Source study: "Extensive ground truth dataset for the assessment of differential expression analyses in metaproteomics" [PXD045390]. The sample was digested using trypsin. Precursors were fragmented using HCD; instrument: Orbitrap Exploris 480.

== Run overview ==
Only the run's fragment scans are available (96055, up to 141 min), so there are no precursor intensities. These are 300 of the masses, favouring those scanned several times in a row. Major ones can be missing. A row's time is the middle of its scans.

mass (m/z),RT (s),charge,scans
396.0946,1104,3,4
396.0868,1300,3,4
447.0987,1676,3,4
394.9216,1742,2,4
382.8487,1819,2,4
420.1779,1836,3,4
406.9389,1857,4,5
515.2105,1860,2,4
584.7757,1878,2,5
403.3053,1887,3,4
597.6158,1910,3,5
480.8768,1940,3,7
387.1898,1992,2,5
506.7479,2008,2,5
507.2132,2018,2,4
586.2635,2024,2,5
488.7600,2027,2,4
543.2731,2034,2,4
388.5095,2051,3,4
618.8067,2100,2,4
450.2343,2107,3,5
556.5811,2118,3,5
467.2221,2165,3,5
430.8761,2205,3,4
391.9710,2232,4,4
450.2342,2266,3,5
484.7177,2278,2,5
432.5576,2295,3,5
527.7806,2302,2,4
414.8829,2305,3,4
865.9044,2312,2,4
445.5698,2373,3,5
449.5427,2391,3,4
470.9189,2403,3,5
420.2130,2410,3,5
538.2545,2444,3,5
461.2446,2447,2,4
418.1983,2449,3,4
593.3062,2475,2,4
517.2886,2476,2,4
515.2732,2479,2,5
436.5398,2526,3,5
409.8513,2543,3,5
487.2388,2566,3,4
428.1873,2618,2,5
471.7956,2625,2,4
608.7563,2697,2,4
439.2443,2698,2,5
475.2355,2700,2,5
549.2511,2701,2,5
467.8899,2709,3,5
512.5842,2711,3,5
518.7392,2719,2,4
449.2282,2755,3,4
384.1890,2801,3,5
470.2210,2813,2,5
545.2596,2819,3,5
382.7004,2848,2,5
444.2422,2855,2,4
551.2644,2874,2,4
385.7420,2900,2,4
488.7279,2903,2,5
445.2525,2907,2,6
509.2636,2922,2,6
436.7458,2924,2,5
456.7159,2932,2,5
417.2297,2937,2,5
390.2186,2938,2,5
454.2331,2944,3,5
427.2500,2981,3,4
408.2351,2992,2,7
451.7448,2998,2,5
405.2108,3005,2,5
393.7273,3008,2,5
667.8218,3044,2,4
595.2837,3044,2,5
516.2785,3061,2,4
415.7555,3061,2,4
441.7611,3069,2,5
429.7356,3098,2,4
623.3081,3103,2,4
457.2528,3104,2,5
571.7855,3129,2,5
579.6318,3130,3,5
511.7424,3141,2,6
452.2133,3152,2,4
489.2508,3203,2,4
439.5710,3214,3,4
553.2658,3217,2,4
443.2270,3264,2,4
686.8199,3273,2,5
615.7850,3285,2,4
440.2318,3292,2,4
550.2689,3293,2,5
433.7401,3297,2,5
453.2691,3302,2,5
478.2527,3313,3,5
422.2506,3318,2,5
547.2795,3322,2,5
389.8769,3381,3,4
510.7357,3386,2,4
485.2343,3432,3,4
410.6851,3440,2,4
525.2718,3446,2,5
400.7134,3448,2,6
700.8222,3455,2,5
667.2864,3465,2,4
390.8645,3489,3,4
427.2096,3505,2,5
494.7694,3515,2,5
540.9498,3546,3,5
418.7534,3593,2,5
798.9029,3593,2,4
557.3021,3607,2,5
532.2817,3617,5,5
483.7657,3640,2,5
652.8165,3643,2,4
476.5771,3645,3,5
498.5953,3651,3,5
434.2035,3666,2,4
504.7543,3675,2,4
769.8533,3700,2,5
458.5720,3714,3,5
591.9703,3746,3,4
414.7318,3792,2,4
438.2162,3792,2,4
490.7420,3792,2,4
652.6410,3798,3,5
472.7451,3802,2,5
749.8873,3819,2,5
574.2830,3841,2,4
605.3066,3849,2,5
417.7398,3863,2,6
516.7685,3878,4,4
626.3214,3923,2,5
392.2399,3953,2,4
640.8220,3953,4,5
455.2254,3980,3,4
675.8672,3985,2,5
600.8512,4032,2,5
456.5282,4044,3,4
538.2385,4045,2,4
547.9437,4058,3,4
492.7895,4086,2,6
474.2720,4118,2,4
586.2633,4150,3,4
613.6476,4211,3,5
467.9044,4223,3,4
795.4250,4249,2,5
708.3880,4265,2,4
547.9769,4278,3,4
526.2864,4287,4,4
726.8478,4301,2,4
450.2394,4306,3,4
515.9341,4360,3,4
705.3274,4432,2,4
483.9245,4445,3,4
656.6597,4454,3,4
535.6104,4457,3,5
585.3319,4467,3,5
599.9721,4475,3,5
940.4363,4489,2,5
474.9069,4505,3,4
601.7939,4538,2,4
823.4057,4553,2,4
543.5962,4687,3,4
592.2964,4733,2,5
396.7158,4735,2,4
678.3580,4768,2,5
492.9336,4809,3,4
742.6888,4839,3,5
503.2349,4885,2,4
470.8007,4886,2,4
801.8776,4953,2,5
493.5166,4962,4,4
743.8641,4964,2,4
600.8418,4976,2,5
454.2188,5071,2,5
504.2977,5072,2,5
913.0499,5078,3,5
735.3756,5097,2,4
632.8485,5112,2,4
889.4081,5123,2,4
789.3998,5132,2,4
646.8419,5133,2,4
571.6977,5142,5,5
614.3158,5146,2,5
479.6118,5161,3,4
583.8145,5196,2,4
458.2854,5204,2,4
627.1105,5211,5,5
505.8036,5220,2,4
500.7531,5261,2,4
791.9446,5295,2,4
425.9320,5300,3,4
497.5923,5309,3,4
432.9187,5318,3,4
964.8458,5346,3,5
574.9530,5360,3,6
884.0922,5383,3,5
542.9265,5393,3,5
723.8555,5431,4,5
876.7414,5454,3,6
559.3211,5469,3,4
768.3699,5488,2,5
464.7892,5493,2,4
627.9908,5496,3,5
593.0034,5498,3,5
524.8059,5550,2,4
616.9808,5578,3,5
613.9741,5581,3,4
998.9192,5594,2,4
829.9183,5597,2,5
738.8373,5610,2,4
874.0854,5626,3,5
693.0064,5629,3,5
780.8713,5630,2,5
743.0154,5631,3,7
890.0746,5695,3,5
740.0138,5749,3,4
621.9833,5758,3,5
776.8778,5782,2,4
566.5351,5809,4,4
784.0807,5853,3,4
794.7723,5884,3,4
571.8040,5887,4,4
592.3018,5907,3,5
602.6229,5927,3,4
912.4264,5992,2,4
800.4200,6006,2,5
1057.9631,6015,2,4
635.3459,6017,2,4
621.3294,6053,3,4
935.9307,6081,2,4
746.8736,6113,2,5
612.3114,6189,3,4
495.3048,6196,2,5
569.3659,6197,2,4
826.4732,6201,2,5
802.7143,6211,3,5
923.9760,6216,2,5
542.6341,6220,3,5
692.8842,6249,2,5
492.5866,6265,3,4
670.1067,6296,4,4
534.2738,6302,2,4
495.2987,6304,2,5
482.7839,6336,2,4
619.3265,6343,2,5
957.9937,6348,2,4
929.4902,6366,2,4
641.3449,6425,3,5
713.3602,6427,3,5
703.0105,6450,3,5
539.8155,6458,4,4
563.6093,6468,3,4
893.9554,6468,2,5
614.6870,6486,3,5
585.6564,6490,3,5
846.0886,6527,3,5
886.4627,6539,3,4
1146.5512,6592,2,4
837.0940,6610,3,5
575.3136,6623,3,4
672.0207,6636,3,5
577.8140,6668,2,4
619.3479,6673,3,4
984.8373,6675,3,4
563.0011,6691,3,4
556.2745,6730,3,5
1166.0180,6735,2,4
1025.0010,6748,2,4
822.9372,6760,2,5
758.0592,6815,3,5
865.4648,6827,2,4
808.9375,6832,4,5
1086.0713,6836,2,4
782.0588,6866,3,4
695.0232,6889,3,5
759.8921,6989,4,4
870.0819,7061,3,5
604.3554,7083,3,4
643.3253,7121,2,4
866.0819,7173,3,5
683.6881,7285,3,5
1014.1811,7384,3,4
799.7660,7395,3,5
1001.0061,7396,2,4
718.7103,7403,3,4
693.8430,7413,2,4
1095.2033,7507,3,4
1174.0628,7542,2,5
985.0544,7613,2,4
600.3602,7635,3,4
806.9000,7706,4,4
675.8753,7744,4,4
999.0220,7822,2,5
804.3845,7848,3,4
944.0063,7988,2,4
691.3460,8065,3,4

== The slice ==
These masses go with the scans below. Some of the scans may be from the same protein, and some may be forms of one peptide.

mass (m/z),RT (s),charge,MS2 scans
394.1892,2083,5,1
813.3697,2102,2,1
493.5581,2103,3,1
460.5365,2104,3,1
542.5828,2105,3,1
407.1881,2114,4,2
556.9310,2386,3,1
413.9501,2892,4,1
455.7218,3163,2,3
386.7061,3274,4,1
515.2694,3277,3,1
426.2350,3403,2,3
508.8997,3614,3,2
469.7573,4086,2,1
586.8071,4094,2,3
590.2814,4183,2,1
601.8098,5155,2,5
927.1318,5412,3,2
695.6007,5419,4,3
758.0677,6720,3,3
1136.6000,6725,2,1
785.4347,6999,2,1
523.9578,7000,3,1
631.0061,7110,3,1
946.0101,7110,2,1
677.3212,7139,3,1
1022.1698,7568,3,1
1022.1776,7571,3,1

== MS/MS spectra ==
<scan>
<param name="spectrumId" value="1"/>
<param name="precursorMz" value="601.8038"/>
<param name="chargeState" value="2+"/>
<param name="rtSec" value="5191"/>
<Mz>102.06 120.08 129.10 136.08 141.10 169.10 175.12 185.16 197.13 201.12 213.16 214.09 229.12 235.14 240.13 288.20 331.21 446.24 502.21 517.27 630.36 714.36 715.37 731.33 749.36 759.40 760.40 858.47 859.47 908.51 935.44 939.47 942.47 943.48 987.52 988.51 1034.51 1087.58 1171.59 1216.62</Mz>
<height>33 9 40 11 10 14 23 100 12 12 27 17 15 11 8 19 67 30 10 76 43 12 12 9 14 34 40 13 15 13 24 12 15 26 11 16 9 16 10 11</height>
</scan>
ID: APVWC[Carbamidomethyl]SVDLR (confidence 90%)
Source protein: 2-isopropylmalate synthase (leuA, Q1MDH6, Rhizobium johnstonii)
Matched peaks: 935.44 y7+; 175.12 y1+; 288.20 y2+; 749.36 y6+; 169.10 b2+; 141.10 a2+; 1034.51 y8+
Probably mixed in: VIDEKEVEVEIADGVR, 3+, precursor 600.65. Ions: 213.16 b2+; 331.21 y3+; 446.24 y4+; 517.27 y5+; 630.36 y6+; 714.36 b6+; 759.40 y7+; 858.47 y8+; 942.47 b8+; 987.52 y9+

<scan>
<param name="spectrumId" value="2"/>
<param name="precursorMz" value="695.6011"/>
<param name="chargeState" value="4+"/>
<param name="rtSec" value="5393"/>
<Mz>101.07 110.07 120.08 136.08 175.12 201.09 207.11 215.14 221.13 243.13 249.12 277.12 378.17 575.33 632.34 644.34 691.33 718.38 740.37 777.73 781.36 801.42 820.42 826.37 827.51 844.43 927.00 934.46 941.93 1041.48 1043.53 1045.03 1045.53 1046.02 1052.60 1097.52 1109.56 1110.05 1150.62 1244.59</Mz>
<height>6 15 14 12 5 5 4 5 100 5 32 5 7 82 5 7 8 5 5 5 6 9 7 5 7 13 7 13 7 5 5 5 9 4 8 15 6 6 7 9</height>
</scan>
ID: TFEALEGANRPIVHFYNSTSELQR (confidence 90%)
Source protein: 2-isopropylmalate synthase (leuA, Q1MDH6, Rhizobium johnstonii)
Matched peaks: 221.13 a2+; 249.12 b2+; 110.07 H immonium; 1097.52 y9+; 120.08 F immonium; 844.43 y22+++; 934.46 y8+; 136.08 Y immonium; 801.42 y21+++; 1244.59 y10+; 1045.53 y18++ iso1; 691.33 b6+; 378.17 b3+; 820.42 y7+; 101.07 Q immonium; 1109.56 y19++; 201.09 int EA; 175.12 y1+; 1045.03 y18++; 215.14 int LE-CO; 277.12 int FE; 632.34 y5+; 243.13 int LE; 777.73 y20+++

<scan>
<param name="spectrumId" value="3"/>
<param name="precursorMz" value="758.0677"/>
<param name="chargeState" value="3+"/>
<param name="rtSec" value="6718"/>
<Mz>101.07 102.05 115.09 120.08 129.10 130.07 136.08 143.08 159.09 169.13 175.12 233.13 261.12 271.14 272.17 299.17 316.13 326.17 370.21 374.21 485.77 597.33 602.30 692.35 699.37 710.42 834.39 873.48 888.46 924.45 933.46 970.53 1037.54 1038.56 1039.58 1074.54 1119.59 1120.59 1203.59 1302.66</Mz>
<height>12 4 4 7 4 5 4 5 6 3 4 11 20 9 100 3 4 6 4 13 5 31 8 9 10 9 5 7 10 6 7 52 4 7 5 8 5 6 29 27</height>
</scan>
ID: AAQVANHPVWEVPYLPIDPR (confidence 99%)
Source protein: 2-isopropylmalate synthase (leuA, Q1MDH6, Rhizobium johnstonii)
Matched peaks: 272.17 y2+; 970.53 y8+; 597.33 y5+; 1203.59 b11+; 1302.66 b12+; 261.12 int PY; 374.21 int PYL; 101.07 Q immonium; 233.13 int PY-CO; 699.37 int PYLPID; 888.46 b9+; 710.42 y6+; 271.14 b3+; 692.35 b7+; 602.30 b11++; 1074.54 b10+; 873.48 y7+; 326.17 int EVP; 159.09 W immonium; 485.77 y8++; 143.08 b2+; 316.13 int WE; 102.05 E immonium; 136.08 Y immonium; 175.12 y1+; 370.21 b4+; 115.09 a2+; 299.17 y5++

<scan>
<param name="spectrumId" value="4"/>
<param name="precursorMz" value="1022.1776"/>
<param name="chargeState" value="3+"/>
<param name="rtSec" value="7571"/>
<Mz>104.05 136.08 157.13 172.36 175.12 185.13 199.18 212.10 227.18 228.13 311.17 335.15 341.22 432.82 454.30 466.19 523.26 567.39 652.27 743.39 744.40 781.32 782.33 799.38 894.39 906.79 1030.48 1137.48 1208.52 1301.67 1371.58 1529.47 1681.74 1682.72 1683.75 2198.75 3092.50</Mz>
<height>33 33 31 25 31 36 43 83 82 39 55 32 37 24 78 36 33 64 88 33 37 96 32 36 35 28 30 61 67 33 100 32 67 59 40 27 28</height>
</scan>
ID: LIINLPSTVEMATPNVYADQIEWMC[Carbamidomethyl]R (confidence 90%)
Source protein: 2-isopropylmalate synthase (leuA, Q1MDH6, Rhizobium johnstonii)
Matched peaks: 1371.58 y10+; 781.32 y5+; 652.27 y4+; 212.10 int PN; 227.18 b2+; 454.30 b4+; 1208.52 y9+; 1681.74 y13+; 567.39 b5+; 1137.48 y8+; 311.17 int PNV; 199.18 a2+; 228.13 int IN; 341.22 int IIN; 466.19 y3+; 894.39 y6+; 104.05 M immonium; 136.08 Y immonium; 335.15 y2+; 175.12 y1+

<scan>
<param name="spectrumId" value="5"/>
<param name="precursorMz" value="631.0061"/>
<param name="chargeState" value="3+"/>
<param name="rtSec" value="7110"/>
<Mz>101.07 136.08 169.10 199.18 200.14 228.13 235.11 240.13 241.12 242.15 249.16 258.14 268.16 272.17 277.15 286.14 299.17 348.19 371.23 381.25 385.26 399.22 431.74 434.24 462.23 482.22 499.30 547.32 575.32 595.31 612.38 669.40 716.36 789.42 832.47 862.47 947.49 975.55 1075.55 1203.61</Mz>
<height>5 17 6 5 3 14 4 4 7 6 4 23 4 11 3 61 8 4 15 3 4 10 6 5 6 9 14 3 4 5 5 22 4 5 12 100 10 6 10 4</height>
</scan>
ID: GGIAYILQQDYGLNLPR (confidence 99%)
Source protein: 2-isopropylmalate synthase (leuA, Q1MDH6, Rhizobium johnstonii)
Matched peaks: 669.40 y6+; 136.08 Y immonium; 499.30 y4+; 228.13 b3+; 832.47 y7+; 272.17 y2+; 1075.55 y9+; 947.49 y8+; 299.17 b4+; 462.23 b5+; 242.15 int GIA; 101.07 Q immonium; 434.24 a5+; 612.38 y5+; 385.26 y3+; 575.32 b6+; 1203.61 y10+; 348.19 int IAY; 200.14 a3+; 547.32 a6+

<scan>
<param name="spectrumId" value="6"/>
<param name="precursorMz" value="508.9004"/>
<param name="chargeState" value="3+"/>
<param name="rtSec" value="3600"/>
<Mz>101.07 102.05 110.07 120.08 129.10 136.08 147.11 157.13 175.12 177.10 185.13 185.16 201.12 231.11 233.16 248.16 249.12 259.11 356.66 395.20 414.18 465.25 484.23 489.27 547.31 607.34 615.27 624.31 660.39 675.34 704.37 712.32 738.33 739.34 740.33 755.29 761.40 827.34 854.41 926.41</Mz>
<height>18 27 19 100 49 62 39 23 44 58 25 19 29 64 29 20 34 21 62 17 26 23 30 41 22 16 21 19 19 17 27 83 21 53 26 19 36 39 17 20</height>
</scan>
ID: DGNQALVDPMGHDR (confidence 90%)
Source protein: 2-isopropylmalate synthase (leuA, Q1MDH6, Rhizobium johnstonii)
Matched peaks: 712.32 y6+; 356.66 y6++; 175.12 y1+; 827.34 y7+; 484.23 y4+; 414.18 y7++; 615.27 y5+; 926.41 y8+; 110.07 H immonium; 101.07 Q immonium

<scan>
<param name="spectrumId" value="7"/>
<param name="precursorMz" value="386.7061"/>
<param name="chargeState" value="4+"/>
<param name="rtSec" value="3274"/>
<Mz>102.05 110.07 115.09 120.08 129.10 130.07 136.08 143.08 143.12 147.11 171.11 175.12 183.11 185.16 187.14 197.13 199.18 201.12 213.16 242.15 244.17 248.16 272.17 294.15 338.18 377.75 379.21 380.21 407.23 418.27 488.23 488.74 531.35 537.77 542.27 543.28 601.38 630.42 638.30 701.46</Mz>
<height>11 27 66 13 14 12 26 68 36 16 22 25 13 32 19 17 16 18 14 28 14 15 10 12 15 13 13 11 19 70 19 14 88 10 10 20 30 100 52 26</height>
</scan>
ID: ENLIVSLHPHNDR (confidence 90%)
Source protein: 2-isopropylmalate synthase (leuA, Q1MDH6, Rhizobium johnstonii)
Matched peaks: 638.30 y5+; 110.07 H immonium; 175.12 y1+; 102.05 a1+; 537.77 y9++

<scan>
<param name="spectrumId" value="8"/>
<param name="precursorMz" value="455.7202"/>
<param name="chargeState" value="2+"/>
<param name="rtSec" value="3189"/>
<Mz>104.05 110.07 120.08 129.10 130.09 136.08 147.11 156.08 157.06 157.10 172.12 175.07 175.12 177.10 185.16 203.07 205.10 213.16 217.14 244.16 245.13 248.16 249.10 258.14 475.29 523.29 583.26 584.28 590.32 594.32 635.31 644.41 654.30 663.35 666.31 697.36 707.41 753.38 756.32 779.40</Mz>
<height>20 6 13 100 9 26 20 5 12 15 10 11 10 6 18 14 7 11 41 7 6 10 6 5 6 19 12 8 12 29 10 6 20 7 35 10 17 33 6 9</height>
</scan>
ID: MITDMATK (confidence 98%)
Source protein: 2-isopropylmalate synthase (leuA, Q1MDH6, Rhizobium johnstonii)
Matched peaks: 129.10 y1-H2O+; 217.14 a2+; 666.31 y6+; 104.05 M immonium; 147.11 y1+; 248.16 y2+; 779.40 y7+; 130.09 y1-NH3+; 245.13 b2+

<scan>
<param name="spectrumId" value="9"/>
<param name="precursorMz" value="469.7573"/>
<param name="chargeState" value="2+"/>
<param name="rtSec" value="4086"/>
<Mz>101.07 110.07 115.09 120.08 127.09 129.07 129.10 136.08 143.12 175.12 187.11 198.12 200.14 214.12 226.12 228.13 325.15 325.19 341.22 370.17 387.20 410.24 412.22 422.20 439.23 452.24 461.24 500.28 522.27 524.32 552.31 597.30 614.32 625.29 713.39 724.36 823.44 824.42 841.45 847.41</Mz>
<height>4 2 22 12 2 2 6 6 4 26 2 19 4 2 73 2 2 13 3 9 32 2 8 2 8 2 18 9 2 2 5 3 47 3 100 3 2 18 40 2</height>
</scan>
ID: PQVNIPDR (confidence 99%)
Source protein: 2-isopropylmalate synthase (leuA, Q1MDH6, Rhizobium johnstonii)
Matched peaks: 713.39 y6+; 226.12 b2+; 614.32 y5+; 841.45 y7+; 387.20 y3+; 175.12 y1+; 198.12 a2+; 461.24 parent-NH3++; 824.42 y7-NH3+; 325.19 b3+; 500.28 y4+; 370.17 y3-NH3+; 412.22 y7-H2O++; 439.23 b4+; 552.31 b5+; 101.07 Q immonium; 200.14 int QV-CO; 597.30 y5-NH3+; 524.32 a5+; 228.13 int QV; 214.12 int VN; 422.20 b4-NH3+; 823.44 y7-H2O+

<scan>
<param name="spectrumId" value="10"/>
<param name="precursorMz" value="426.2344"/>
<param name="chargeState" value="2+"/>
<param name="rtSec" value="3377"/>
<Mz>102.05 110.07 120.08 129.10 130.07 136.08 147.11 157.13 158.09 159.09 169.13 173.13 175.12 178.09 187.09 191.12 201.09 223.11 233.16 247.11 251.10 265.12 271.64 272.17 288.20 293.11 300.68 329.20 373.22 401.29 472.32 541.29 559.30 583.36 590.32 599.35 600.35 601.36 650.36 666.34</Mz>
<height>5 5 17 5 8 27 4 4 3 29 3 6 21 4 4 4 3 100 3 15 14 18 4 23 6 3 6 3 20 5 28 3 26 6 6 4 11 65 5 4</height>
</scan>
ID: SYEAIIR (confidence 99%)
Source protein: 2-isopropylmalate synthase (leuA, Q1MDH6, Rhizobium johnstonii)
Matched peaks: 223.11 a2+; 601.36 y5+; 472.32 y4+; 136.08 Y immonium; 175.12 y1+; 265.12 int YE-CO; 251.10 b2+; 288.20 y2+; 583.36 y5-H2O+; 401.29 y3+; 102.05 E immonium; 293.11 int YE; 158.09 y1-NH3+; 201.09 int EA

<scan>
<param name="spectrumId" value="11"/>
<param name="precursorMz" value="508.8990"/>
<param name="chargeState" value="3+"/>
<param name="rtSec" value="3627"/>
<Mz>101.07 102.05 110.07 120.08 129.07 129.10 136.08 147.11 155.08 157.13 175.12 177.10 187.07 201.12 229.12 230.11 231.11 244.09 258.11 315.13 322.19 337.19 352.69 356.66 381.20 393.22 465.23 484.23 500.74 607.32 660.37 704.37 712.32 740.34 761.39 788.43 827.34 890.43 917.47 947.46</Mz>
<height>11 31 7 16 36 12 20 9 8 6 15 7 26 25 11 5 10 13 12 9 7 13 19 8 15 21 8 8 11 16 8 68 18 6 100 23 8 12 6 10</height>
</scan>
The same precursor as scan 6 and at about the same time. Recurring here: scan 6's y1+, y4+, y6+, y6++ and y7+.
ID: DGNQALVDPMGHDR (confidence 90%)
Source protein: 2-isopropylmalate synthase (leuA, Q1MDH6, Rhizobium johnstonii)
Matched peaks: 712.32 y6+; 175.12 y1+; 101.07 Q immonium; 356.66 y6++; 827.34 y7+; 484.23 y4+; 110.07 H immonium
Probably mixed in: AGEGPVDAFR, 2+, precursor 509.75. Ions: 129.07 b2+; 258.11 b3+; 315.13 b4+; 322.19 y2+; 393.22 y3+; 607.32 y5+; 704.37 y6+; 761.39 y7+; 890.43 y8+; 947.46 y9+

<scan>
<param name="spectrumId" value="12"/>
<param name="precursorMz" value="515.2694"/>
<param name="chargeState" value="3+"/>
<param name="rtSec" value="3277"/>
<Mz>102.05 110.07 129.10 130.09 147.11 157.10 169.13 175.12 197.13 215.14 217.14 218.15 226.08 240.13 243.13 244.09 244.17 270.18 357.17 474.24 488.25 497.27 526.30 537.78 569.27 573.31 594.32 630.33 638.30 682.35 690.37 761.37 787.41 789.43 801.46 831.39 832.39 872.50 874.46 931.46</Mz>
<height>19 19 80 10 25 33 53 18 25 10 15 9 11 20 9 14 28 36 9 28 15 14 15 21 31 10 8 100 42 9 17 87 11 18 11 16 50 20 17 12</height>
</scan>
The same neutral mass as scan 7, at another charge and at about the same time. Shared peaks include that scan's y1+, y5+ and y9++.
ID: ENLIVSLHPHNDR (confidence 99%)
Source protein: 2-isopropylmalate synthase (leuA, Q1MDH6, Rhizobium johnstonii)
Matched peaks: 638.30 y5+; 537.78 y9++; 110.07 H immonium; 102.05 a1+; 175.12 y1+; 244.09 b2+; 226.08 b2-H2O+; 357.17 b3+; 594.32 y10++
Probably mixed in: GVIMGVANNR, 2+, precursor 515.78. Ions: 157.10 b2+; 270.18 b3+; 474.24 y4+; 573.31 y5+; 630.33 y6+; 761.37 y7+; 874.46 y8+

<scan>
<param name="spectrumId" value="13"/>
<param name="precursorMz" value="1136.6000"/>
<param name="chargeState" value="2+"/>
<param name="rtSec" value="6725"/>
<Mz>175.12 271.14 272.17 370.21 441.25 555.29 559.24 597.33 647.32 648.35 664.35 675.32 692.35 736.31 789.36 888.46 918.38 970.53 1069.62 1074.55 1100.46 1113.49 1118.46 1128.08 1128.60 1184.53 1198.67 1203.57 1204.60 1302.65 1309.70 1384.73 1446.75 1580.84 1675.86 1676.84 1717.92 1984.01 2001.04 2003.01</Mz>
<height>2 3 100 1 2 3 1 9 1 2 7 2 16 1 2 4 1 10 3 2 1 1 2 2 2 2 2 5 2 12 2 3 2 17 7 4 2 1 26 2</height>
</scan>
The same neutral mass as scan 3, at another charge and at about the same time. Recurring here: scan 3's b9+, b10+, b11+, b12+, y1+, y2+, y5+ and y8+.
ID: AAQVANHPVWEVPYLPIDPR (confidence 99%)
Source protein: 2-isopropylmalate synthase (leuA, Q1MDH6, Rhizobium johnstonii)
Matched peaks: 272.17 y2+; 2001.04 b18+; 1580.84 y13+; 692.35 b7+; 1302.65 b12+; 970.53 y8+; 597.33 y5+; 1675.86 b15+; 664.35 a7+; 1203.57 b11+; 888.46 b9+; 1069.62 y9+; 1384.73 y11+; 271.14 b3+; 555.29 b6+; 175.12 y1+; 1128.08 parent-NH3++; 441.25 b5+; 1074.55 b10+; 1717.92 y14+; 675.32 b7-NH3+; 370.21 b4+; 1984.01 b18-NH3+

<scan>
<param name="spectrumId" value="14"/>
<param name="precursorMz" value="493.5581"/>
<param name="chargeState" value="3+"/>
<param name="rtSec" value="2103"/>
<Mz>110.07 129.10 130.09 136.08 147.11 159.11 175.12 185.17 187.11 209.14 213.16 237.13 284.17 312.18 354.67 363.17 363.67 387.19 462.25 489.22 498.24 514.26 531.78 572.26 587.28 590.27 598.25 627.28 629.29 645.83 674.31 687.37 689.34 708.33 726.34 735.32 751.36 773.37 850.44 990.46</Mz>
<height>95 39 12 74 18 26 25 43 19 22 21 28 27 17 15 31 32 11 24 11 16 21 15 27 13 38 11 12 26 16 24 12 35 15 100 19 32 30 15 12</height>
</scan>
ID: VDHHTYPDTEHK (confidence 99%)
Source protein: 2-isopropylmalate synthase (leuA, Q1MDH6, Rhizobium johnstonii)
Matched peaks: 726.34 y6+; 110.07 H immonium; 136.08 Y immonium; 129.10 y1-H2O+; 590.27 b5+; 363.67 y6++; 284.17 y2+; 572.26 b5-H2O+; 629.29 y5+; 514.26 y4+; 187.11 a2+; 735.32 b6-H2O+; 147.11 y1+; 354.67 y6-H2O++; 708.33 y6-H2O+; 990.46 y8+; 130.09 y1-NH3+; 489.22 b4+; 598.25 b10++

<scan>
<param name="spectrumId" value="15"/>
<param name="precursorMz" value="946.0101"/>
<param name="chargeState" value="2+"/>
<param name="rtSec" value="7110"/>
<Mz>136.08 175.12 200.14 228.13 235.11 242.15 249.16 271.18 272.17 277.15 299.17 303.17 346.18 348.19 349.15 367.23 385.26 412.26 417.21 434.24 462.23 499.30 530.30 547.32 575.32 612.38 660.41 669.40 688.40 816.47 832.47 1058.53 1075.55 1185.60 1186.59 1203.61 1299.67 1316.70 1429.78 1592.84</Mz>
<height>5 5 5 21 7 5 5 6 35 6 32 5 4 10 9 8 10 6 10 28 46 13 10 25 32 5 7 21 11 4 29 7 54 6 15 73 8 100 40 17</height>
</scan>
Same neutral mass as scan 5, in a different charge state and at about the same time. Recurring here: scan 5's y2+, y3+, y4+, y5+, y6+, y7+, y9+ and y10+.
ID: GGIAYILQQDYGLNLPR (confidence 99%)
Source protein: 2-isopropylmalate synthase (leuA, Q1MDH6, Rhizobium johnstonii)
Matched peaks: 1316.70 y11+; 1203.61 y10+; 1075.55 y9+; 462.23 b5+; 1429.78 y12+; 272.17 y2+; 299.17 b4+; 575.32 b6+; 832.47 y7+; 434.24 a5+; 547.32 a6+; 669.40 y6+; 228.13 b3+; 1592.84 y13+; 1186.59 y10-NH3+; 499.30 y4+; 688.40 b7+; 385.26 y3+; 348.19 int IAY; 1299.67 y11-NH3+; 660.41 a7+; 1058.53 y9-NH3+; 235.11 int AY; 1185.60 y10-H2O+; 277.15 int YI; 271.18 a4+; 249.16 int YI-CO; 612.38 y5+; 175.12 y1+; 136.08 Y immonium; 200.14 a3+; 242.15 int LQ; 816.47 b8+

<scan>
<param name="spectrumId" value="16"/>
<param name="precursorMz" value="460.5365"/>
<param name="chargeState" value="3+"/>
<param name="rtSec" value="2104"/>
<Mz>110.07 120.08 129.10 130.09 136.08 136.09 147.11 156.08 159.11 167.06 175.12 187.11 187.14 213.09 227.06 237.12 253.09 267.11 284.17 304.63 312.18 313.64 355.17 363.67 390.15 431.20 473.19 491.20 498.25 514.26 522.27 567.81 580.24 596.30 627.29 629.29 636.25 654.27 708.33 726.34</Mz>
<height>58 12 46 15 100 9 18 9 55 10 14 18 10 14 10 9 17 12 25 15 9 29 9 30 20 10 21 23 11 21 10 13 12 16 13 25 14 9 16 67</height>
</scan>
Relative to scan 14, the neutral mass is about 99.06 Da lighter. Shared peaks include scan 14's y1+, y2+, y4+, y5+, y6+ and y6++. Shifted by that mass: scan 14's b4+ to 390.15 (b3+ here), b5+ to 491.20 (b4+ here).
ID: DHHTYPDTEHK (confidence 99%)
Source protein: 2-isopropylmalate synthase (leuA, Q1MDH6, Rhizobium johnstonii)
Matched peaks: 136.08 Y immonium; 726.34 y6+; 110.07 H immonium; 129.10 y1-H2O+; 363.67 y6++; 284.17 y2+; 629.29 y5+; 491.20 b4+; 514.26 y4+; 473.19 b4-H2O+; 390.15 b3+; 147.11 y1+; 253.09 b2+; 708.33 y6-H2O+; 130.09 y1-NH3+; 636.25 b5-H2O+; 213.09 int PD; 267.11 int EH; 580.24 int PDTEH; 654.27 b5+

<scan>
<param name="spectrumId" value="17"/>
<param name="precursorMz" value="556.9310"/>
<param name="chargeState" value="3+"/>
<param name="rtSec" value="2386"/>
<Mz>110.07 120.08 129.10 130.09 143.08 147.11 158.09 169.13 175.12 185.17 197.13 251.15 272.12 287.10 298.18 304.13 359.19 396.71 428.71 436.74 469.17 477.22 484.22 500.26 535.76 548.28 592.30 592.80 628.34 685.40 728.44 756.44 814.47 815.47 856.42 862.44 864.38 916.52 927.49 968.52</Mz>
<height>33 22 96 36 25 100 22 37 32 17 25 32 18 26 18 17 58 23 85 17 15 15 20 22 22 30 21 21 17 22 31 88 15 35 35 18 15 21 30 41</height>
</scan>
ID: DGNQALVDPM[Oxidation]GHDRK (confidence 90%)
Source protein: 2-isopropylmalate synthase (leuA, Q1MDH6, Rhizobium johnstonii)
Matched peaks: 147.11 y1+; 129.10 y1-H2O+; 428.71 y7++; 130.09 y1-NH3+; 856.42 y7+; 110.07 H immonium; 287.10 b3+; 396.71 y7-CH4SO++; 535.76 y9++; 592.80 y10++ iso1; 592.30 y10++; 469.17 b5-NH3+; 477.22 y8-H2O++

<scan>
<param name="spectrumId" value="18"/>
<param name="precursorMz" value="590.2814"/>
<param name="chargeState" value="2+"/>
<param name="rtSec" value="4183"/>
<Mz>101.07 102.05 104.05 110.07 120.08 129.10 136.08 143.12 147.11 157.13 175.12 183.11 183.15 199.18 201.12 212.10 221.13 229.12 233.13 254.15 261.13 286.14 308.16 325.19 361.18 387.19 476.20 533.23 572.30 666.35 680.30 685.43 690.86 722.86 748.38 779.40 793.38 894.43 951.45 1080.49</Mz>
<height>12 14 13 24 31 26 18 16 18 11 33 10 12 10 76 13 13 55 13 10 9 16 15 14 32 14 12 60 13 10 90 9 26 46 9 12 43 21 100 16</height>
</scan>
ID: VEGTLFGN[Deamidated]GER (confidence 99%)
Source protein: 2-isopropylmalate synthase (leuA, Q1MDH6, Rhizobium johnstonii)
Matched peaks: 951.45 y9+; 680.30 y6+; 201.12 a2+; 533.23 y5+; 229.12 b2+; 793.38 y7+; 175.12 y1+; 361.18 y3+; 120.08 F immonium; 894.43 y8+; 1080.49 y10+; 286.14 b3+; 102.05 E immonium; 387.19 b4+; 476.20 y4+

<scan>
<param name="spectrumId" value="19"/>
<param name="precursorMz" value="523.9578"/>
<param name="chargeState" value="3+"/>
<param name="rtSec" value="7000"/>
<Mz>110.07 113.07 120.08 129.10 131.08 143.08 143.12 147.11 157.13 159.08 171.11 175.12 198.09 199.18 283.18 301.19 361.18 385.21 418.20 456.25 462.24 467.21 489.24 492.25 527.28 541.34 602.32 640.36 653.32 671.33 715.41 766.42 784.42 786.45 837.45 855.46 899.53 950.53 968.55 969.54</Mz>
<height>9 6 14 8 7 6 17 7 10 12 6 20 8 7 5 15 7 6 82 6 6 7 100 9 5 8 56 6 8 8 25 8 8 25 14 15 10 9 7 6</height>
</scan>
ID: GTGIAAAELALLAGADR (confidence 99%)
Source protein: 2-isopropylmalate synthase (leuA, Q1MDH6, Rhizobium johnstonii)
Matched peaks: 489.24 y5+; 418.20 y4+; 602.32 y6+; 715.41 y7+; 786.45 y8+; 175.12 y1+; 143.12 int GI-CO; 855.46 b10+; 837.45 b10-H2O+; 159.08 b2+; 899.53 y9+; 950.53 b11-H2O+; 784.42 b9+; 653.32 b8-H2O+; 671.33 b8+; 198.09 b3-H2O+; 766.42 b9-H2O+; 131.08 a2+; 968.55 b11+; 361.18 y3+; 171.11 int GI; 143.08 int AA; 385.21 int AAEL

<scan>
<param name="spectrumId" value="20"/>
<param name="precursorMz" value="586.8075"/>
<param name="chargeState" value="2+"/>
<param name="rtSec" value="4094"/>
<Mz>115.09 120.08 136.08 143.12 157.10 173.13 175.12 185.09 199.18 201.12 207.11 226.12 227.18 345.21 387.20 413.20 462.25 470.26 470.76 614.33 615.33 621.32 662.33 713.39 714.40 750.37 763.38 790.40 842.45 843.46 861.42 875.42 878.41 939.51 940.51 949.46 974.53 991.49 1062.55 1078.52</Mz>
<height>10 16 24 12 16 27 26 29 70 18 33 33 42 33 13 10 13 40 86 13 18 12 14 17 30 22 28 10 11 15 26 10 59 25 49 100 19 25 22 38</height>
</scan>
Against scan 9, this peptide measures about 234.10 Da heavier. Shared peaks include scan 9's y1+, y3+, y5+ and y6+.
ID: AYPQVNIPDR (confidence 90%)
Source protein: 2-isopropylmalate synthase (leuA, Q1MDH6, Rhizobium johnstonii)
Matched peaks: 207.11 a2+; 175.12 y1+; 136.08 Y immonium; 713.39 y6+; 387.20 y3+; 614.33 y5+

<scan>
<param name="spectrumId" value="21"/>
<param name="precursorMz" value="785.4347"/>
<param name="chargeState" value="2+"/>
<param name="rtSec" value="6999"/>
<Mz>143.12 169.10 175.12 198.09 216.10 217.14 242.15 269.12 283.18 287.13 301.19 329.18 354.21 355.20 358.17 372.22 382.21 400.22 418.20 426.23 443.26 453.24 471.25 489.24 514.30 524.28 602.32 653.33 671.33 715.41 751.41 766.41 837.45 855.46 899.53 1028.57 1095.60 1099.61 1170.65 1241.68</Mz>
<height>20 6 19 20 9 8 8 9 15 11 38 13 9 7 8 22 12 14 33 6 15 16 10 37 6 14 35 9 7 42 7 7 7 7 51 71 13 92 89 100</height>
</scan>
Same neutral mass as scan 19, at another charge and at about the same time. The peaks in common include scan 19's b8+, b10+, y1+, y4+, y5+, y6+, y7+ and y9+.
ID: GTGIAAAELALLAGADR (confidence 99%)
Source protein: 2-isopropylmalate synthase (leuA, Q1MDH6, Rhizobium johnstonii)
Matched peaks: 1241.68 y13+; 1099.61 y11+; 1170.65 y12+; 1028.57 y10+; 899.53 y9+; 715.41 y7+; 301.19 a4+; 489.24 y5+; 602.32 y6+; 418.20 y4+; 372.22 a5+; 198.09 b3-H2O+; 175.12 y1+; 453.24 b6-H2O+; 443.26 a6+; 524.28 b7-H2O+; 400.22 b5+; 329.18 b4+; 382.21 b5-H2O+; 471.25 b6+; 653.33 b8-H2O+; 216.10 b3+; 242.15 int GIA; 766.41 b9-H2O+; 671.33 b8+; 837.45 b10-H2O+; 855.46 b10+

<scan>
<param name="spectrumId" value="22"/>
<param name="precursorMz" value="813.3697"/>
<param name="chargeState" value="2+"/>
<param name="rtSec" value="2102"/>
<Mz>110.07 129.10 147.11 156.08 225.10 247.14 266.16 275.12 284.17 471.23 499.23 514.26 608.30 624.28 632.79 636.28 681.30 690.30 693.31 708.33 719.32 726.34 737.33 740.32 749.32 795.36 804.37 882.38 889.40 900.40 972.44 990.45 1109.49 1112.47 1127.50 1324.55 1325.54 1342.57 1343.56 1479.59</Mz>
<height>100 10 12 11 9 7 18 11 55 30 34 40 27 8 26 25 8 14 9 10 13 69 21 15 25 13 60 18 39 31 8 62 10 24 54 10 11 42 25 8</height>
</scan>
Against scan 14, the neutral mass is about 147.07 Da heavier. The peaks in common include that scan's y1+, y2+, y4+, y6+ and y8+. Shifted by that mass: that scan's b4+ to 636.28 (b5+ here), b5+ to 737.33 (b6+ here).
ID: FVDHHTYPDTEHK (confidence 99%)
Source protein: 2-isopropylmalate synthase (leuA, Q1MDH6, Rhizobium johnstonii)
Matched peaks: 110.07 H immonium; 726.34 y6+; 990.45 y8+; 804.37 parent-H2O++; 284.17 y2+; 1127.50 y9+; 1342.57 b11+; 514.26 y4+; 889.40 y7+; 499.23 b4+; 900.40 b7+; 471.23 a4+; 608.30 a5+; 632.79 y10++; 636.28 b5+; 1112.47 b9+; 737.33 b6+; 882.38 b7-H2O+; 266.16 y2-H2O+; 740.32 b12++; 690.30 y11++; 719.32 b6-H2O+; 147.11 y1+; 1325.54 b11-H2O+ iso1; 275.12 int HH; 708.33 y6-H2O+; 1109.49 y9-H2O+; 1324.55 b11-H2O+; 129.10 y1-H2O+; 972.44 y8-H2O+; 681.30 y11-H2O++; 624.28 y10-NH3++; 247.14 b2+

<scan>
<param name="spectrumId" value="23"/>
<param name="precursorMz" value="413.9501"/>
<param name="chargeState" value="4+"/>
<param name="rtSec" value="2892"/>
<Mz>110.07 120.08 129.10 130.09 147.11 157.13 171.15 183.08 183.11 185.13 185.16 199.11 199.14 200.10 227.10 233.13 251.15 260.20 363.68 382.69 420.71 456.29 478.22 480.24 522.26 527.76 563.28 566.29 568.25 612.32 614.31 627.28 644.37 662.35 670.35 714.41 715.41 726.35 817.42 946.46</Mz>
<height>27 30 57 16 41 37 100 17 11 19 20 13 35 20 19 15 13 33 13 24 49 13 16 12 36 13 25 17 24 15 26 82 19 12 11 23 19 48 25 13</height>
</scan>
Compared with scan 17, this peptide measures about 16.00 Da lighter. The peaks in common include that scan's y1+. Shifted by that mass, divided by the ion's charge: scan 17's y7++ to 420.71, y9++ to 527.76.
ID: DGNQALVDPMGHDRK (confidence 90%)
Source protein: 2-isopropylmalate synthase (leuA, Q1MDH6, Rhizobium johnstonii)
Matched peaks: 129.10 y1-H2O+; 420.71 y7++; 147.11 y1+; 110.07 H immonium; 478.22 y8++; 130.09 y1-NH3+; 612.32 y5+; 527.76 y9++

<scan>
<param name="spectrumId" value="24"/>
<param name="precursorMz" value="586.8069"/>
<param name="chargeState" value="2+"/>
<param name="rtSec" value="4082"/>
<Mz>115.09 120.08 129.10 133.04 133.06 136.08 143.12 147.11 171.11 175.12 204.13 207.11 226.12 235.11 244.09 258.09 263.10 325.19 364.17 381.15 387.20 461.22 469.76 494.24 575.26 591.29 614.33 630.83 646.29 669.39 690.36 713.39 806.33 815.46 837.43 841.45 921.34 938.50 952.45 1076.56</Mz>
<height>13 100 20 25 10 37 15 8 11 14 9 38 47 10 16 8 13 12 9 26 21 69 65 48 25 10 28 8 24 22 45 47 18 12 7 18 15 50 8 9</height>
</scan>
The same precursor as scan 20 and at about the same time. Shared peaks include that scan's y1+, y3+, y5+ and y6+.
ID: AYPQVNIPDR (confidence 99%)
Source protein: 2-isopropylmalate synthase (leuA, Q1MDH6, Rhizobium johnstonii)
Matched peaks: 469.76 y8++; 938.50 y8+; 713.39 y6+; 207.11 a2+; 136.08 Y immonium; 614.33 y5+; 387.20 y3+; 841.45 y7+; 175.12 y1+; 325.19 int PQV; 235.11 b2+
Probably mixed in: NEHLPVFDC[Carbamidomethyl]ANPC[Carbamidomethyl]GK, 3+, precursor 586.59. Ions: 147.11 y1+; 204.13 y2+; 244.09 b2+; 364.17 y3+; 381.15 b3+; 461.22 y4+; 494.24 b4+; 575.26 y5+; 591.29 b5+; 646.29 y6+; 690.36 b6+; 806.33 y7+; 837.43 b7+; 952.45 b8+

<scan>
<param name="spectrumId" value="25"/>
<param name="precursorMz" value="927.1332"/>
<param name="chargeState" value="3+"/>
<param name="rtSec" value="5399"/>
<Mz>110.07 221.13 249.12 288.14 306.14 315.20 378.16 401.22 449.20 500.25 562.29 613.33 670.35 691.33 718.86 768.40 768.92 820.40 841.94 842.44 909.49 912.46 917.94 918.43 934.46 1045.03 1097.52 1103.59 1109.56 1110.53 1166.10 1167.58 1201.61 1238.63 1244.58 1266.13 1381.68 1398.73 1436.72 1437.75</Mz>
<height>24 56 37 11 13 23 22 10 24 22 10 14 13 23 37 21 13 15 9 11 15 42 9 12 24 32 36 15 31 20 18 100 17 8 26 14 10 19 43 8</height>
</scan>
The same neutral mass as scan 2, at another charge and at about the same time. The peaks in common include scan 2's b3+, b6+, y7+, y8+, y9+, y10+, y18++ and y19++.
ID: TFEALEGANRPIVHFYNSTSELQR (confidence 90%)
Source protein: 2-isopropylmalate synthase (leuA, Q1MDH6, Rhizobium johnstonii)
Matched peaks: 221.13 a2+; 249.12 b2+; 1097.52 y9+; 1045.03 y18++; 1109.56 y19++; 1244.58 y10+; 449.20 b4+; 934.46 y8+; 110.07 H immonium; 691.33 b6+; 378.16 b3+; 768.40 b14++; 1398.73 b13+; 1166.10 y20++; 1201.61 y21++; 820.40 y7+; 1266.13 y22++; 842.44 b15++ iso1; 562.29 b5+; 841.94 b15++

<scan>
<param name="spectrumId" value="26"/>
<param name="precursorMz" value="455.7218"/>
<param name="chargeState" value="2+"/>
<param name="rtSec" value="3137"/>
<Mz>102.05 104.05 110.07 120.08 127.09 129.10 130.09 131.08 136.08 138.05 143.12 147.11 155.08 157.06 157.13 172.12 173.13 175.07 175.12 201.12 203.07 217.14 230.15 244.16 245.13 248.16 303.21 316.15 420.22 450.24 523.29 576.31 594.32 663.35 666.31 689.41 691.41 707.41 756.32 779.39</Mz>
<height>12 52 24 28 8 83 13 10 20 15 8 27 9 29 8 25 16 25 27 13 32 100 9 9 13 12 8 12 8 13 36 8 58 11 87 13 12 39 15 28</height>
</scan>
Same precursor as scan 8. Shared peaks include that scan's b2+, y1+, y2+, y6+ and y7+.
ID: MITDMATK (confidence 99%)
Source protein: 2-isopropylmalate synthase (leuA, Q1MDH6, Rhizobium johnstonii)
Matched peaks: 217.14 a2+; 666.31 y6+; 129.10 y1-H2O+; 104.05 M immonium; 779.39 y7+; 147.11 y1+; 450.24 y4+; 130.09 y1-NH3+; 245.13 b2+; 248.16 y2+; 230.15 y2-H2O+
Probably mixed in: SDLAGYGVK, 2+, precursor 455.24. Ions: 203.07 b2+; 316.15 b3+; 523.29 y5+; 594.32 y6+; 707.41 y7+

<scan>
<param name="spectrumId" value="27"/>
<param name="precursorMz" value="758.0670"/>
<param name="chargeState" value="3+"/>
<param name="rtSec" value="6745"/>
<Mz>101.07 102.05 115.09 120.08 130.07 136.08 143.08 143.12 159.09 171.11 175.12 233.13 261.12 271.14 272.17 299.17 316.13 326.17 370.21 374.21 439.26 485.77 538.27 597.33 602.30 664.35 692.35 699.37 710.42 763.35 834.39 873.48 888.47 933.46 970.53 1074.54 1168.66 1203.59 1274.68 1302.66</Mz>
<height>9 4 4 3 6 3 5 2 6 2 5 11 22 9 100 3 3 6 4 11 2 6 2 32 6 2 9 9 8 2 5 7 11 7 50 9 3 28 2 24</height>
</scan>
The same precursor as scan 3 and at about the same time. Recurring here: that scan's y1+, y2+, y5+, y5++, y6+, y7+, y8+ and y8++.
ID: AAQVANHPVWEVPYLPIDPR (confidence 99%)
Source protein: 2-isopropylmalate synthase (leuA, Q1MDH6, Rhizobium johnstonii)
Matched peaks: 272.17 y2+; 970.53 y8+; 597.33 y5+; 1203.59 b11+; 1302.66 b12+; 261.12 int PY; 233.13 int PY-CO; 374.21 int PYL; 888.47 b9+; 699.37 int PYLPID; 271.14 b3+; 101.07 Q immonium; 1074.54 b10+; 692.35 b7+; 710.42 y6+; 873.48 y7+; 602.30 b11++; 159.09 W immonium; 485.77 y8++; 326.17 int EVP; 143.08 b2+; 175.12 y1+; 115.09 a2+; 102.05 E immonium; 370.21 b4+; 299.17 y5++; 136.08 Y immonium; 316.13 int WE; 143.12 int VA-CO; 664.35 a7+; 171.11 int VA; 439.26 int LPID

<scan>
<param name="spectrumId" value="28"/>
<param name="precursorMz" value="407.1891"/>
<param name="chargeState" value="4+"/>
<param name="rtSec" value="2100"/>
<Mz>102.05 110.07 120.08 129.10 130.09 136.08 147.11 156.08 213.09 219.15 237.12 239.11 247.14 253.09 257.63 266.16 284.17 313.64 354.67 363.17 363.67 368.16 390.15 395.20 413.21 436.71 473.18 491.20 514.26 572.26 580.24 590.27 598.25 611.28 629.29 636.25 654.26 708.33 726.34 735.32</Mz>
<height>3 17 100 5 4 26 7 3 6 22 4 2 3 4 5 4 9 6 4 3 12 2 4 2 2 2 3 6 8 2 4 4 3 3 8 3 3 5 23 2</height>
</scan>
Same neutral mass as scan 22, in a different charge state and at about the same time. Shared peaks include that scan's b2+, y1+, y2+, y4+ and y6+.
ID: FVDHHTYPDTEHK (confidence 99%)
Source protein: 2-isopropylmalate synthase (leuA, Q1MDH6, Rhizobium johnstonii)
Matched peaks: 120.08 F immonium; 136.08 Y immonium; 726.34 y6+; 219.15 a2+; 110.07 H immonium; 363.67 y6++; 284.17 y2+; 629.29 y5+; 514.26 y4+; 147.11 y1+; 213.09 int PD; 491.20 int DHHT; 708.33 y6-H2O+; 129.10 y1-H2O+; 257.63 y4++; 253.09 int DH; 354.67 y6-H2O++; 266.16 y2-H2O+; 130.09 y1-NH3+; 580.24 int PDTEH; 390.15 int DHH; 102.05 E immonium; 247.14 b2+; 611.28 y5-H2O+; 395.20 y3-H2O+; 413.21 y3+; 239.11 int HT

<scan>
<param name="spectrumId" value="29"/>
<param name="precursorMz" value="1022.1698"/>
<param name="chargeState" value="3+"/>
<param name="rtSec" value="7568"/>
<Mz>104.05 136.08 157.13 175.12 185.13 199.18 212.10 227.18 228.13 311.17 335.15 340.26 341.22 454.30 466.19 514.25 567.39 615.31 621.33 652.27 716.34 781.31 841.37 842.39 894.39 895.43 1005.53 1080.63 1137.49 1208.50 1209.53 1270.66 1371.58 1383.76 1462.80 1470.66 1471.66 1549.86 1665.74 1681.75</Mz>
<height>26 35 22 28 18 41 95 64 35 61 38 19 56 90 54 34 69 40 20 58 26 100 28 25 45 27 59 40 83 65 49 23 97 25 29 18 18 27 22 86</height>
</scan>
The same precursor as scan 4 and at about the same time. Recurring here: scan 4's y3+, y4+, y5+, y6+, y8+, y9+, y10+ and y13+.
ID: LIINLPSTVEMATPNVYADQIEWMC[Carbamidomethyl]R (confidence 99%)
Source protein: 2-isopropylmalate synthase (leuA, Q1MDH6, Rhizobium johnstonii)
Matched peaks: 781.31 y5+; 1371.58 y10+; 212.10 int PN; 454.30 b4+; 1681.75 y13+; 1137.49 y8+; 567.39 b5+; 1208.50 y9+; 227.18 b2+; 311.17 int PNV; 652.27 y4+; 341.22 int IIN; 466.19 y3+; 894.39 y6+; 199.18 a2+; 1080.63 b10+; 335.15 y2+; 228.13 int IN; 136.08 Y immonium; 514.25 int PSTVE; 1462.80 b14-H2O+; 841.37 y13++; 175.12 y1+; 104.05 M immonium; 1383.76 b13+; 340.26 b3+; 1471.66 y11+ iso1; 1470.66 y11+

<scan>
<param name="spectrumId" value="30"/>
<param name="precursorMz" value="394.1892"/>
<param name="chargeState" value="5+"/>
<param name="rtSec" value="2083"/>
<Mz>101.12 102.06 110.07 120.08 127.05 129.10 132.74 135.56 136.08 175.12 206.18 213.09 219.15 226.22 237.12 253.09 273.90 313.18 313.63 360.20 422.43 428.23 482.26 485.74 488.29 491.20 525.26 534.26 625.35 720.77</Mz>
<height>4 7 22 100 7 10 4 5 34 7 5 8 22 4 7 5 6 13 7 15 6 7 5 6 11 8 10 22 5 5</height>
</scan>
Compared with scan 28, the neutral mass is about 341.18 Da heavier. Moved by the same mass, divided by the ion's charge: that scan's y1+ to 488.29 (y4+ here), y2+ to 625.35 (y5+ here), y4++ to 428.23 (y7++ here), y6++ to 534.26 (y9++ here).
ID: FVDHHTYPDTEHKGQR (confidence 90%)
Source protein: 2-isopropylmalate synthase (leuA, Q1MDH6, Rhizobium johnstonii)
Matched peaks: 120.08 F immonium; 136.08 Y immonium; 219.15 a2+; 110.07 H immonium; 534.26 y9++; 360.20 y3+; 313.18 y5++; 488.29 y4+; 525.26 y9-H2O++; 491.20 int DHHT; 213.09 int PD; 102.06 E immonium; 428.23 y7++; 175.12 y1+; 485.74 y8++; 253.09 int DH; 625.35 y5+

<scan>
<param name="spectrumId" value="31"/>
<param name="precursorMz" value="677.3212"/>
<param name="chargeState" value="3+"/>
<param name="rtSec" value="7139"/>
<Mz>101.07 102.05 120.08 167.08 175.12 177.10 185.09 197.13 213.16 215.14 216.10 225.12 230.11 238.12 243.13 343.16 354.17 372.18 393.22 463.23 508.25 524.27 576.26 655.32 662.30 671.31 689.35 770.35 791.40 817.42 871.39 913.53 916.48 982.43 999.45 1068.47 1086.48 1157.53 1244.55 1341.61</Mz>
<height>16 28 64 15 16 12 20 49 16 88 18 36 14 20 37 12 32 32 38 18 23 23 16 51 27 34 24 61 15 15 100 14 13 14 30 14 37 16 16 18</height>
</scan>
ID: EIEIGFPSASQTDFDFAR (confidence 99%)
Source protein: 2-isopropylmalate synthase (leuA, Q1MDH6, Rhizobium johnstonii)
Matched peaks: 871.39 y7+; 215.14 a2+; 120.08 F immonium; 770.35 y6+; 655.32 y5+; 393.22 y3+; 1086.48 y9+; 243.13 b2+; 225.12 b2-H2O+; 671.31 y12++; 372.18 b3+; 354.17 b3-H2O+; 999.45 y8+; 102.05 a1+; 662.30 y12-H2O++; 689.35 b6+; 524.27 b5-H2O+; 508.25 y4+; 185.09 int PS; 1341.61 y12+; 216.10 int SQ; 1244.55 y11+; 175.12 y1+; 101.07 Q immonium; 167.08 int PS-H2O; 1068.47 y9-H2O+; 982.43 y8-NH3+; 230.11 int QT; 343.16 int PSAS

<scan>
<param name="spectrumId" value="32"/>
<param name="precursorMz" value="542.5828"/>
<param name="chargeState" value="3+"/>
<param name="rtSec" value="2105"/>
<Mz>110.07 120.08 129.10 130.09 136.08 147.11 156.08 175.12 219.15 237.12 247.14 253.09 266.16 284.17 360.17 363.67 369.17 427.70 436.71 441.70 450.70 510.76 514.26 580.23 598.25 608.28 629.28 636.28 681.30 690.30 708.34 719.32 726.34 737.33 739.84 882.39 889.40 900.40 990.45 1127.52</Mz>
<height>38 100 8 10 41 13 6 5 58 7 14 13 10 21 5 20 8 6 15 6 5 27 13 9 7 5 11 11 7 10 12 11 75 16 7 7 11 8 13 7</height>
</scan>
The same neutral mass as scan 28, at another charge and at about the same time. Shared peaks include that scan's b2+, y1+, y2+, y4+, y5+, y6+ and y6++.
ID: FVDHHTYPDTEHK (confidence 99%)
Source protein: 2-isopropylmalate synthase (leuA, Q1MDH6, Rhizobium johnstonii)
Matched peaks: 120.08 F immonium; 726.34 y6+; 219.15 a2+; 136.08 Y immonium; 110.07 H immonium; 284.17 y2+; 363.67 y6++; 737.33 b6+; 247.14 b2+; 253.09 int DH; 147.11 y1+; 514.26 y4+; 990.45 y8+; 708.34 y6-H2O+; 889.40 y7+; 636.28 b5+; 719.32 b6-H2O+; 629.28 y5+; 690.30 y11++; 130.09 y1-NH3+; 266.16 y2-H2O+; 580.23 int PDTEH; 369.17 b6++; 900.40 b7+; 129.10 y1-H2O+; 1127.52 y9+; 882.39 b7-H2O+; 681.30 y11-H2O++; 739.84 y12++; 441.70 b7-H2O++; 360.17 b6-H2O++; 450.70 b7++

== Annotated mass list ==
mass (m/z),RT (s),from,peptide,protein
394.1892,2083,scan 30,FVDHHTYPDTEHKGQR,leuA
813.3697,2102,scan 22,FVDHHTYPDTEHK,leuA
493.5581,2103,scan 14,VDHHTYPDTEHK,leuA
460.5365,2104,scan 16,DHHTYPDTEHK,leuA
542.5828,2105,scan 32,FVDHHTYPDTEHK,leuA
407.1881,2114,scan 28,FVDHHTYPDTEHK,leuA
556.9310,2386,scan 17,DGNQALVDPM[Oxidation]GHDRK,leuA
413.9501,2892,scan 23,DGNQALVDPMGHDRK,leuA
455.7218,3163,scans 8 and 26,MITDMATK,leuA
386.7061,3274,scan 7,ENLIVSLHPHNDR,leuA
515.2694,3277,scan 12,ENLIVSLHPHNDR,leuA
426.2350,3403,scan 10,SYEAIIR,leuA
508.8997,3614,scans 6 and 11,DGNQALVDPMGHDR,leuA
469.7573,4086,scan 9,PQVNIPDR,leuA
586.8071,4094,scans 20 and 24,AYPQVNIPDR,leuA
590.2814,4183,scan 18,VEGTLFGN[Deamidated]GER,leuA
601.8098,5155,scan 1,APVWC[Carbamidomethyl]SVDLR,leuA
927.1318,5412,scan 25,TFEALEGANRPIVHFYNSTSELQR,leuA
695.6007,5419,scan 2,TFEALEGANRPIVHFYNSTSELQR,leuA
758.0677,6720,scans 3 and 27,AAQVANHPVWEVPYLPIDPR,leuA
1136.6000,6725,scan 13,AAQVANHPVWEVPYLPIDPR,leuA
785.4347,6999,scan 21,GTGIAAAELALLAGADR,leuA
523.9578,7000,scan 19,GTGIAAAELALLAGADR,leuA
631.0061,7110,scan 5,GGIAYILQQDYGLNLPR,leuA
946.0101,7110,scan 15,GGIAYILQQDYGLNLPR,leuA
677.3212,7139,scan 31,EIEIGFPSASQTDFDFAR,leuA
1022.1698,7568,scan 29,LIINLPSTVEMATPNVYADQIEWMC[Carbamidomethyl]R,leuA
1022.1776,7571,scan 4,LIINLPSTVEMATPNVYADQIEWMC[Carbamidomethyl]R,leuA

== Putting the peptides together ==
- Scans 1, 2, 3, 4, 5, 6, 7, 8, 9, 10, 11, 12, 13, 14, 15, 16, 17, 18, 19, 20, 21, 22, 23, 24, 25, 26, 27, 28, 29, 30, 31 and 32: 19 peptides of 2-isopropylmalate synthase (leuA, Q1MDH6, Rhizobium johnstonii). These scans cover residues 10-19, 29-53, 67-84, 112-135, 156-163, 204-229, 235-275, 346-365, 370-376, 384-400 and 444-459 of its 560 residues.